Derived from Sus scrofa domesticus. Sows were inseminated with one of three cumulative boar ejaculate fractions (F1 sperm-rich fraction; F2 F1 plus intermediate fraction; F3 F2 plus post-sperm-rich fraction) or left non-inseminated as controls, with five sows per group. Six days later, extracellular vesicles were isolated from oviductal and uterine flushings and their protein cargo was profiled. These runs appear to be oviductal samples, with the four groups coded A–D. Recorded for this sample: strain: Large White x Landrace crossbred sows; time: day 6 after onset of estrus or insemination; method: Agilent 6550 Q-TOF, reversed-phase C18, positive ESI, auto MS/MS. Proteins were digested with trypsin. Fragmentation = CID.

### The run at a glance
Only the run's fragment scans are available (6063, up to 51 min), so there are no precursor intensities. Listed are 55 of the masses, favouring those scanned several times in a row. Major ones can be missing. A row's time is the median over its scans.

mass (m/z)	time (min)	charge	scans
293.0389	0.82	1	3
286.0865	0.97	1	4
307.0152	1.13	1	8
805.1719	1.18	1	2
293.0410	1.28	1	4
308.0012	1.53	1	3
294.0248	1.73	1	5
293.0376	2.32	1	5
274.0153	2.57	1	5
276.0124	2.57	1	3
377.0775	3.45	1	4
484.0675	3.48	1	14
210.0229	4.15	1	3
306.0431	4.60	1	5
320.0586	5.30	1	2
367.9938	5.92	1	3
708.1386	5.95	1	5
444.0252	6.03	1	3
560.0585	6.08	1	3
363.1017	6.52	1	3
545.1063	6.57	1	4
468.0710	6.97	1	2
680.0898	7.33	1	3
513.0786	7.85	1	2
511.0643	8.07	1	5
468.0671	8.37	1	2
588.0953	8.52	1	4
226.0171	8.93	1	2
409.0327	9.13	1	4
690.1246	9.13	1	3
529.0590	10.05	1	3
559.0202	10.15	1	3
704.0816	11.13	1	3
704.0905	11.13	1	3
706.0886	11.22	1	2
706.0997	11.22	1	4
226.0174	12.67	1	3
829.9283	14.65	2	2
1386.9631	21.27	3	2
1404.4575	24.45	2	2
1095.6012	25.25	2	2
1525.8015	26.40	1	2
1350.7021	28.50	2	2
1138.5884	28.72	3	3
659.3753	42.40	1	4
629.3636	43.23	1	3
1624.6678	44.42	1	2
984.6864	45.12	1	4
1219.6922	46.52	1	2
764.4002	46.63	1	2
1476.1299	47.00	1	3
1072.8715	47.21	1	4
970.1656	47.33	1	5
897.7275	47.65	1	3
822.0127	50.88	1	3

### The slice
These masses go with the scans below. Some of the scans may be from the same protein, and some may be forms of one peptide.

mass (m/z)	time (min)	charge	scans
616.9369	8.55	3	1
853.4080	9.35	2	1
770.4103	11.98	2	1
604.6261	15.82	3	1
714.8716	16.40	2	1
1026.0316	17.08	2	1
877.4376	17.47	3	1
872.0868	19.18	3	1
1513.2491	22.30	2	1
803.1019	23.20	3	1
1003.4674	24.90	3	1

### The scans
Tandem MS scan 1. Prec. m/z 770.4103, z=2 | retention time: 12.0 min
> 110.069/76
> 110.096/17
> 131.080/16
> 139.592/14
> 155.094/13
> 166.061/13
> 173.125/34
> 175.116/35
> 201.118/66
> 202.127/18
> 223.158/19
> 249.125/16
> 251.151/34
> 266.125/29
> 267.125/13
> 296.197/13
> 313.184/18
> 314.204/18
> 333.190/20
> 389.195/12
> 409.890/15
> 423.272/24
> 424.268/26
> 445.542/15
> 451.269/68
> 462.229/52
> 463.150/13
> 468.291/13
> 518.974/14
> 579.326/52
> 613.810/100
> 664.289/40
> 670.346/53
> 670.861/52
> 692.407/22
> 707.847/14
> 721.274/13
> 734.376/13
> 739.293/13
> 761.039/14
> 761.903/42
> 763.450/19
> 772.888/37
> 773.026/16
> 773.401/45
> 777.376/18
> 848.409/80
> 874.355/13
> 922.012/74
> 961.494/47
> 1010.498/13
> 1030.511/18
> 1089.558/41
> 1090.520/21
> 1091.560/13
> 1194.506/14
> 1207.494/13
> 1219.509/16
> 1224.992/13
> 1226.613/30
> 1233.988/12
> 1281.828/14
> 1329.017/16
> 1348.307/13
Sequence: TVLHQIALSDESAR
Match probability: 99%
From: Sodium-dependent phosphate transport protein 2B (A0A8D1W0N8)
Peak identities: 175.116 [y1 +R] | 333.190 [y3 +SA] | 462.229 [y4 +E] | 664.289 [y6 +SD] | 777.376 [y7 +L] | 389.195 [y7^2] | 848.409 [y8 +A] | 961.494 [y9 +I] | 1089.558 [y10 +Q] | 1226.613 [y11 +H] | 613.810 [y11^2] | 670.346 [y12^2 +L] | 314.204 [b3 +TVL] | 451.269 [b4 +H] | 579.326 [b5 +Q] | 692.407 [b6 +I] | 763.450 [b7 +A] | 296.197 [b3-H2O] | 173.125 [a2] | 423.272 [a4] | 761.903 [precursor-NH3^2] | 251.151 [int(LH)] | 266.125 [int(HQ)] | 110.069 [H immonium]

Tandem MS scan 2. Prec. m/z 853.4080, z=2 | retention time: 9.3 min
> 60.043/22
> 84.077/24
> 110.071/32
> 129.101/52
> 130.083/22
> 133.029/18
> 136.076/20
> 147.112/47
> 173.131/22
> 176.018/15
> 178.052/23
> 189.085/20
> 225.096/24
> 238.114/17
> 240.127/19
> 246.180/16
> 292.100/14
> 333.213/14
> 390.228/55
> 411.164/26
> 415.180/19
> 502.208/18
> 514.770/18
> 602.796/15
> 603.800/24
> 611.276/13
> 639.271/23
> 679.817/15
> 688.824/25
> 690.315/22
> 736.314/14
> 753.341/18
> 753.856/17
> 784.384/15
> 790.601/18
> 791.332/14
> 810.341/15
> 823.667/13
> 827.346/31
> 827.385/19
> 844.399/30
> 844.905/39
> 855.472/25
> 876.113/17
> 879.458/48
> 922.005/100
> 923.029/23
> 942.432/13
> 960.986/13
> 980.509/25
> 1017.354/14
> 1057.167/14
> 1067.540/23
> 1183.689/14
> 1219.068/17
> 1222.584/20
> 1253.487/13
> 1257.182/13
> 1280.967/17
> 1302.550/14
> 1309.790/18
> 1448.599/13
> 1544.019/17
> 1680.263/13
Sequence: SLEGDHSTPASAYGSVK
Match probability: 99%
From: Annexin A2 (ANXA2, P19620)
Peak identities: 147.112 [y1 +K] | 246.180 [y2 +V] | 333.213 [y3 +S] | 390.228 [y4 +G] | 879.458 [y9] | 980.509 [y10 +T] | 1067.540 [y11 +S] | 602.796 [y12^2 +H] | 688.824 [y14^2 +GD] | 753.341 [y15^2 +E] | 502.208 [b5] | 639.271 [b6 +H] | 827.346 [b8 +ST] | 129.101 [y1-H2O] | 679.817 [y14-H2O^2] | 173.131 [a2] | 611.276 [a6] | 844.399 [precursor-H2O^2] | 844.905 [precursor-NH3^2] | 415.180 [int(LEGD)] | 60.043 [S immonium] | 110.071 [H immonium] | 136.076 [Y immonium]

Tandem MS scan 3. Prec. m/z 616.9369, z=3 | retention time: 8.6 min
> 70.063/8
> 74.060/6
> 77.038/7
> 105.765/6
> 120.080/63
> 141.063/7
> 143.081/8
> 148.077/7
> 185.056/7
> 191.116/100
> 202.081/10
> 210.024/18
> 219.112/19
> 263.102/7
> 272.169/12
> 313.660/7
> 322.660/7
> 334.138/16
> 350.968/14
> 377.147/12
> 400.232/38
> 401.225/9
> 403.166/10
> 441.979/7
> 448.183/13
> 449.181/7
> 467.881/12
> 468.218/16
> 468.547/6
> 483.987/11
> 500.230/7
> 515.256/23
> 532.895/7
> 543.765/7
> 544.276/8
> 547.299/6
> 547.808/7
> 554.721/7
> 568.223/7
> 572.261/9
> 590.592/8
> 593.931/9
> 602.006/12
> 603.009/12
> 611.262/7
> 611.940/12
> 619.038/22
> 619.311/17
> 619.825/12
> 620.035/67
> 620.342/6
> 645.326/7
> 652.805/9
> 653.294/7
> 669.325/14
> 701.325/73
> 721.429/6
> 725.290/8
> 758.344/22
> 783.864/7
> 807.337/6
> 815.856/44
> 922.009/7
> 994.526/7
Sequence: AFDNPAM[Oxidation]DKEAQDGAPR
Match probability: 99%
From: Sodium-dependent phosphate transport protein 2B (A0A8D1W0N8)
Peak identities: 272.169 [y2 +PR] | 400.232 [y4 +GA] | 515.256 [y5 +D] | 543.765 [y10^2] | 652.805 [y12^2 +AM[Oxidation]] | 701.325 [y13^2 +P] | 758.344 [y14^2 +N] | 815.856 [y15^2 +D] | 219.112 [b2 +AF] | 334.138 [b3 +D] | 448.183 [b4 +N] | 725.290 [b13^2] | 669.325 [y13-CH4SO^2] | 783.864 [y15-CH4SO^2] | 807.337 [y15-NH3^2] | 191.116 [a2] | 611.262 [precursor-NH3^3] | 263.102 [int(FD)] | 377.147 [int(FDN)] | 70.063 [P immonium] | 120.080 [F immonium]

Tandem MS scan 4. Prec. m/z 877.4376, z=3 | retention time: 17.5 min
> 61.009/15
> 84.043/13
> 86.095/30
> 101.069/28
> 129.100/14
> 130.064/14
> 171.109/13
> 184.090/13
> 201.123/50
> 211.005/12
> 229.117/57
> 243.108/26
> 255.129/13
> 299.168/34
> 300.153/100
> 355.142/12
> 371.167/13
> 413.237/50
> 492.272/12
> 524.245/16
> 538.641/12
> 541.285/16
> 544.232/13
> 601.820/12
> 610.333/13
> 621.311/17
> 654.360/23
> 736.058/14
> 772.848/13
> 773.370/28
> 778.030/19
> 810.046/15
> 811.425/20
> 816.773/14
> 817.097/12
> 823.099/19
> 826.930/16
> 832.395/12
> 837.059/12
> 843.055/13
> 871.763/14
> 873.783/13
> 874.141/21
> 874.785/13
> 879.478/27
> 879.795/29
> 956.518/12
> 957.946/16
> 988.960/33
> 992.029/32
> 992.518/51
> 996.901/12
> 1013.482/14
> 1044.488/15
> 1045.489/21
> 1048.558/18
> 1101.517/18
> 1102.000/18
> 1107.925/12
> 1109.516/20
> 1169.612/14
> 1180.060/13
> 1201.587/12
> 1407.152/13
Sequence: DLAIQLGM[Oxidation]LDPAEKDEQGM[Oxidation]PVTAR
Match probability: 90%
From: Peroxiredoxin-6 (PRDX6, Q9TSX9)
Peak identities: 988.960 [y18^2] | 1045.489 [y19^2 +L] | 1109.516 [y20^2 +Q] | 1201.587 [y22^2 +AI] | 229.117 [b2 +DL] | 300.153 [b3 +A] | 413.237 [b4 +I] | 1044.488 [b19^2] | 1101.517 [y10-H2O] | 201.123 [a2] | 871.763 [precursor-NH3^3] | 299.168 [int(QLG)] | 84.043 [E-H2O immonium] | 86.095 [L/I immonium]

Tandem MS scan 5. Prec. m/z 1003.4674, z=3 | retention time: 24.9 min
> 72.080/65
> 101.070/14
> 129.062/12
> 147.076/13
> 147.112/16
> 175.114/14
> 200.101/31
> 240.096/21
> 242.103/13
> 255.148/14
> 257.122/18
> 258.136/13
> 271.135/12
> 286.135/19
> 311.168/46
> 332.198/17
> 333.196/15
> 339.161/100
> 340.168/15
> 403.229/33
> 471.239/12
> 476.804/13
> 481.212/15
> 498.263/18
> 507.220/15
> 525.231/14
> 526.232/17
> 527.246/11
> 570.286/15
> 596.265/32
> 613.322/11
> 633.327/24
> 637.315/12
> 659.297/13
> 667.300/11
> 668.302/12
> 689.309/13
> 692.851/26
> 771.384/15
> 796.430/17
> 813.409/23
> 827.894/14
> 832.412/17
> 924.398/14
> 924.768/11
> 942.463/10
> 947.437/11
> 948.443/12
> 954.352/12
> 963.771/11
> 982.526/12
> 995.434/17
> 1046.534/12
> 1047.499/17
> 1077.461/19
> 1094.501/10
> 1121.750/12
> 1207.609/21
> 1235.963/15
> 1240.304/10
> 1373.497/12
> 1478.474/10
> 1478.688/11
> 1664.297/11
Sequence: [Gln->pyro-Glu]-QQVEGAAQEAVTAAGAAAQQVVDQATEAGQK
Match probability: 90%
From: a variant or close relative of Adiposis regulatory factor (ADIRF, A0A8D1K8D8)
Peak identities: 147.112 [y1 +K] | 332.198 [y3 +GQ] | 403.229 [y4 +A] | 633.327 [y6 +TE] | 832.412 [y8 +QA] | 947.437 [y9 +D] | 637.315 [y12^2 +QVV] | 240.096 [b2 +[Gln->pyro-Glu]-QQ] | 339.161 [b3 +V] | 525.231 [b5 +EG] | 596.265 [b6 +A] | 667.300 [b7 +A] | 924.398 [b9 +QE] | 995.434 [b10 +A] | 1094.501 [b11 +V] | 827.894 [y17-NH3^2] | 507.220 [b5-H2O] | 1077.461 [b11-NH3] | 311.168 [a3] | 200.101 [int(AQ)] | 257.122 [int(QQ)] | 286.135 [int(VEG)] | 72.080 [V immonium] | 101.070 [Q immonium] | 948.443 [y9 13C]

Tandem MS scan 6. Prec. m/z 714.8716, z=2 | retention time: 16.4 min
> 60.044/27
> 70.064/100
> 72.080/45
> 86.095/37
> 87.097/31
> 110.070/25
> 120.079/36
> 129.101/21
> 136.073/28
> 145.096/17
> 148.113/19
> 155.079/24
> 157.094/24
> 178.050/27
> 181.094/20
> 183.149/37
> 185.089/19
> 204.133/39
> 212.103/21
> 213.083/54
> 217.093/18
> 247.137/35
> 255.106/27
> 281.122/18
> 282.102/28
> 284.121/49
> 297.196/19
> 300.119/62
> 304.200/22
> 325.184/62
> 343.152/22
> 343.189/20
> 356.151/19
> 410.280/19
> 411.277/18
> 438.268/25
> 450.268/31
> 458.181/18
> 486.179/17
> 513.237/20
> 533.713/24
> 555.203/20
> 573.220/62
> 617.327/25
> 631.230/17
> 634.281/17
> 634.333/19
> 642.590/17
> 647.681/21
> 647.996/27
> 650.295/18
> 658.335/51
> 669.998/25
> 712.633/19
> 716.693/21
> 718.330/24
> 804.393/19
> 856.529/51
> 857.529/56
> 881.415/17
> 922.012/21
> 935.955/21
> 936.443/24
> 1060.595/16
Sequence: SPDASDPPLVFVGK
Match probability: 70%
Runners-up: something unlisted (30%)
From: Cytosol aminopeptidase (LAP3, P28839), if the peptide is right
Peak identities: 204.133 [y2 +GK] | 450.268 [y4 +FV] | 856.529 [y8] | 185.089 [b2 +SP] | 300.119 [b3 +D] | 458.181 [b5 +AS] | 573.220 [b6 +D] | 129.101 [y1-H2O] | 282.102 [b3-H2O] | 555.203 [b6-H2O] | 60.044 [a1] | 157.094 [a2] | 284.121 [int(PDA)] | 486.179 [int(PDASD)] | 70.064 [P immonium] | 72.080 [V immonium] | 86.095 [L/I immonium] | 120.079 [F immonium] | 857.529 [y8 13C]

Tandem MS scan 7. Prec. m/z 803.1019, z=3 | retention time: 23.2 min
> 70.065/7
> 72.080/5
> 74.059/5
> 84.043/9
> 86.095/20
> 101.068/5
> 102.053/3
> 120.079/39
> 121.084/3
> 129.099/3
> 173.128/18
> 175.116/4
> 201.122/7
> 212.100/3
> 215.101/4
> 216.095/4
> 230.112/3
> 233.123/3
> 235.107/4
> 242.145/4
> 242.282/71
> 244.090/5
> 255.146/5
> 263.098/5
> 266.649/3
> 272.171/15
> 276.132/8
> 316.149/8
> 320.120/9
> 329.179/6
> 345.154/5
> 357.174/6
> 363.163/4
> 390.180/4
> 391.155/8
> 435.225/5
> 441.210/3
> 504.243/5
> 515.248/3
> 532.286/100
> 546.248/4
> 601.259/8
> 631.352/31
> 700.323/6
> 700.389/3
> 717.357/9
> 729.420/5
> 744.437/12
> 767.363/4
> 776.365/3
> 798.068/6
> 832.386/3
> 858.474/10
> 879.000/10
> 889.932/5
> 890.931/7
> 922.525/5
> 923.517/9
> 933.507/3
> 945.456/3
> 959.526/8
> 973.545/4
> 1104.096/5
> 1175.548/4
Sequence: TVDFTSPLFKPQIGFPLGSSLR
Match probability: 90%
From: Mucin 4, cell surface associated (A0A4X1TNC5)
Peak identities: 175.116 [y1 +R] | 729.420 [y7] | 933.507 [y9 +GF] | 700.389 [y13^2] | 879.000 [y16^2 +PLF] | 922.525 [y17^2 +S] | 1104.096 [y20^2 +DFT] | 201.122 [b2 +TV] | 316.149 [b3 +D] | 858.474 [y8-H2O] | 546.248 [b5-H2O] | 74.059 [a1] | 173.128 [a2] | 70.065 [P immonium] | 72.080 [V immonium] | 84.043 [Q-NH3 immonium] | 86.095 [L/I immonium] | 120.079 [F immonium] | 121.084 [F immonium 13C]

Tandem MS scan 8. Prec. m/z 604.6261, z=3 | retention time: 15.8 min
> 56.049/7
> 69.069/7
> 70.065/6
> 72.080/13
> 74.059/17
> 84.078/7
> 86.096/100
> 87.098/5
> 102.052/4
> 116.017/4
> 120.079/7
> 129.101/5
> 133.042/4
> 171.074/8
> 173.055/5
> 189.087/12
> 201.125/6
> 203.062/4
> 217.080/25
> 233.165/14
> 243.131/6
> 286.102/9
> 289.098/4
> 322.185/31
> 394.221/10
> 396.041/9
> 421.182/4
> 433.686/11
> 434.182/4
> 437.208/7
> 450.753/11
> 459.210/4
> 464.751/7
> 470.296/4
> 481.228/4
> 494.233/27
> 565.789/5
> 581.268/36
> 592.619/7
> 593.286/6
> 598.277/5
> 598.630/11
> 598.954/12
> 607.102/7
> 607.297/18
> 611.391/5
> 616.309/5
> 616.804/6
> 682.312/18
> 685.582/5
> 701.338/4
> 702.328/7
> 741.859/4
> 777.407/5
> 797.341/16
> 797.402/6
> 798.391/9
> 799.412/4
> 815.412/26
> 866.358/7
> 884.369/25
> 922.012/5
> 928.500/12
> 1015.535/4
Sequence: TDLEKDIISDTSGDFR
Match probability: 99%
From: Annexin A2 (ANXA2, P19620)
Peak identities: 322.185 [y2 +FR] | 437.208 [y3 +D] | 494.233 [y4 +G] | 581.268 [y5 +S] | 682.312 [y6 +T] | 797.341 [y7 +D] | 884.369 [y8 +S] | 741.859 [y13^2] | 798.391 [y14^2 +L] | 217.080 [b2 +TD] | 459.210 [b4 +LE] | 702.328 [b6 +KD] | 815.412 [b7 +I] | 928.500 [b8 +I] | 464.751 [b8^2] | 1015.535 [b9 +S] | 565.789 [b10^2 +D] | 616.309 [b11^2 +T] | 866.358 [y8-H2O] | 433.686 [y8-H2O^2] | 434.182 [y8-NH3^2] | 797.402 [b7-H2O] | 607.297 [b11-H2O^2] | 74.059 [a1] | 189.087 [a2] | 598.630 [precursor-H2O^3] | 598.954 [precursor-NH3^3] | 173.055 [int(GD)] | 243.131 [int(LE)] | 470.296 [int(KDII)] | 86.096 [L/I immonium] | 120.079 [F immonium] | 87.098 [L/I immonium 13C] | 616.804 [b11^2 13C]

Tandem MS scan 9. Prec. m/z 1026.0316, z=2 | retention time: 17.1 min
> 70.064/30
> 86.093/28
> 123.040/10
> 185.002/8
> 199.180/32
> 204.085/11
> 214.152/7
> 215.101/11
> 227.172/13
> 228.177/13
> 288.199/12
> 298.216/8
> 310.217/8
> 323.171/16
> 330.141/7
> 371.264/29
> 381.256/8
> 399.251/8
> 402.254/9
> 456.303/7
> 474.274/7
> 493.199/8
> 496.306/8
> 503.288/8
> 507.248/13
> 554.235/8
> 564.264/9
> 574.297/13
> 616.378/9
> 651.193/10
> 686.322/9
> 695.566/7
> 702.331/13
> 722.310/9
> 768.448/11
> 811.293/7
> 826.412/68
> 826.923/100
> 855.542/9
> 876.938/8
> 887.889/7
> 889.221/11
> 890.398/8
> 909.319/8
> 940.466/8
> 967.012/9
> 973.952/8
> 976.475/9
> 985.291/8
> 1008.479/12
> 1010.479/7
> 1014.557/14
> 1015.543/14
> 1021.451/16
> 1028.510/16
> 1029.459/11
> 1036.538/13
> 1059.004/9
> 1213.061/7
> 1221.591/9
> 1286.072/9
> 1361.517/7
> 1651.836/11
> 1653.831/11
Sequence: ILATPPQEDAPSVDITNIR isolated at M+1
Match probability: 90%
From: Transketolase (TKT, A0A8D2BKD7)
Peak identities: 288.199 [y2 +IR] | 503.288 [y4 +TN] | 616.378 [y5 +I] | 1014.557 [y9] | 1651.836 [y15] | 826.412 [y15^2] | 876.938 [y16^2 +T] | 227.172 [b2 +IL] | 298.216 [b3 +A] | 496.306 [b5 +TP] | 1036.538 [b10] | 381.256 [b4-H2O] | 199.180 [a2] | 323.171 [int(PPQ)] | 70.064 [P immonium]

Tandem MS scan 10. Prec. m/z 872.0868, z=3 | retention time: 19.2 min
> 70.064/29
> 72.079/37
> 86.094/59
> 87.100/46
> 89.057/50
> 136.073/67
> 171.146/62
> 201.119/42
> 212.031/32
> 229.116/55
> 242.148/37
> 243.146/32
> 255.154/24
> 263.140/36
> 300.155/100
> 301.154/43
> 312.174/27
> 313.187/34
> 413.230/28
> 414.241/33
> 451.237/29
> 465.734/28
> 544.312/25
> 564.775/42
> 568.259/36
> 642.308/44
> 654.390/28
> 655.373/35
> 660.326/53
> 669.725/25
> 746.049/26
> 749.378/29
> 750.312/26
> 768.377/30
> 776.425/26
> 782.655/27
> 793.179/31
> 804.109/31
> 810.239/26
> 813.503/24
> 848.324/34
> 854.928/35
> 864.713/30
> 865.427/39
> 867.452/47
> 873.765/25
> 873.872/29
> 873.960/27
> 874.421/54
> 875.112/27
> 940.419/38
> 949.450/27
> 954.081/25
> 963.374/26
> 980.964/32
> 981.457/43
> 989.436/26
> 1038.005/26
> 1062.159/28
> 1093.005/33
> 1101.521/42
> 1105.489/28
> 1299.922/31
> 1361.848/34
Sequence: DLAIQLGMLDPAEKDEQGM[Oxidation]PVTAR
Match probability: 35%
Runners-up: DLAIQLGM[Oxidation]LDPAEKDEQGMPVTAR (20%); something unlisted (45%)
The site of the modification is ambiguous.
From: Peroxiredoxin-6 (PRDX6, Q9TSX9), if the peptide is right
Peak identities for the leading candidate: 980.964 [y18^2] | 1101.521 [y20^2 +QL] | 229.116 [b2 +DL] | 300.155 [b3 +A] | 654.390 [b6 +IQL] | 1093.005 [y20-NH3^2] | 70.064 [P immonium] | 72.079 [V immonium] | 86.094 [L/I immonium] | 981.457 [y18^2 13C]

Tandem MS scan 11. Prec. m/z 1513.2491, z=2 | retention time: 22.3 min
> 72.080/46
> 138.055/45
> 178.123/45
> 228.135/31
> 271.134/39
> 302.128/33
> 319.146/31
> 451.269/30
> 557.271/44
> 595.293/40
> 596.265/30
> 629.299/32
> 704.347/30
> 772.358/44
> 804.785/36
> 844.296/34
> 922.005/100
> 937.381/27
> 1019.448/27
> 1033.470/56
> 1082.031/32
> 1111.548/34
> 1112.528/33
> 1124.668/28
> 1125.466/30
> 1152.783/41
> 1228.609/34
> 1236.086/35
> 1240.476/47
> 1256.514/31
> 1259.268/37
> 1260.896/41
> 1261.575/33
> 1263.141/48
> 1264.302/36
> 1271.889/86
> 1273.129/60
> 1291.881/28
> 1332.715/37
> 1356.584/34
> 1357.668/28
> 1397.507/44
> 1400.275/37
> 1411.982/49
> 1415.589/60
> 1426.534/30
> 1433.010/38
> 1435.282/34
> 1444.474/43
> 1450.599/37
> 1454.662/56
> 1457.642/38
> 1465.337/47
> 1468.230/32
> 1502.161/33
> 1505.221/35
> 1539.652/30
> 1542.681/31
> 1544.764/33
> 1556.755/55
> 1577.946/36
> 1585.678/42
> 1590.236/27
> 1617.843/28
Sequence: QQVEGAAQEAVTAAGAAAQQVVDQATEAGQK
Match probability: 50%
Runners-up: PPTC[Carbamidomethyl]RASVWTGASPWLEASHRLFAGNR isolated at M+1 (5%); something unlisted (45%)
More than one peptide fits the precursor and some of the fragments.
From: a variant or close relative of Adiposis regulatory factor (ADIRF, A0A8D1K8D8), if the peptide is right
Peak identities for the leading candidate: 704.347 [y7] | 1111.548 [b11] | 595.293 [b6-H2O] | 596.265 [b6-NH3] | 72.080 [V immonium]

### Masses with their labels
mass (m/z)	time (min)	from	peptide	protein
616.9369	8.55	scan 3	AFDNPAM[Oxidation]DKEAQDGAPR	Sodium-dependent phosphate transport protein 2B (A0A8D1W0N8)
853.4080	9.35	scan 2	SLEGDHSTPASAYGSVK	ANXA2
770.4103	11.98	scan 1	TVLHQIALSDESAR	Sodium-dependent phosphate transport protein 2B (A0A8D1W0N8)
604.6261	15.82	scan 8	TDLEKDIISDTSGDFR	ANXA2
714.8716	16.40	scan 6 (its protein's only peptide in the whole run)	SPDASDPPLVFVGK (uncertain)	LAP3, if the peptide is right (rests on one peptide)
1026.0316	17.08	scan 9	ILATPPQEDAPSVDITNIR isolated at M+1	TKT
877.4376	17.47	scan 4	DLAIQLGM[Oxidation]LDPAEKDEQGM[Oxidation]PVTAR	PRDX6
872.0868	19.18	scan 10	DLAIQLGMLDPAEKDEQGM[Oxidation]PVTAR (only a guess)	PRDX6, if the peptide is right
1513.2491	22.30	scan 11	QQVEGAAQEAVTAAGAAAQQVVDQATEAGQK (uncertain)	a variant or close relative of ADIRF, if the peptide is right
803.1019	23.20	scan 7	TVDFTSPLFKPQIGFPLGSSLR	Mucin 4, cell surface associated (A0A4X1TNC5)
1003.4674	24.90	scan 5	[Gln->pyro-Glu]-QQVEGAAQEAVTAAGAAAQQVVDQATEAGQK	a variant or close relative of ADIRF

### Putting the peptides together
- Scans 1 and 3: 2 peptides of Sodium-dependent phosphate transport protein 2B (A0A8D1W0N8). These scans cover residues 269-282 and 645-661 of its 671 residues.
- Scans 2 and 8: 2 peptides of Annexin A2 (ANXA2, P19620). These scans cover residues 12-28 and 153-168 of its 339 residues.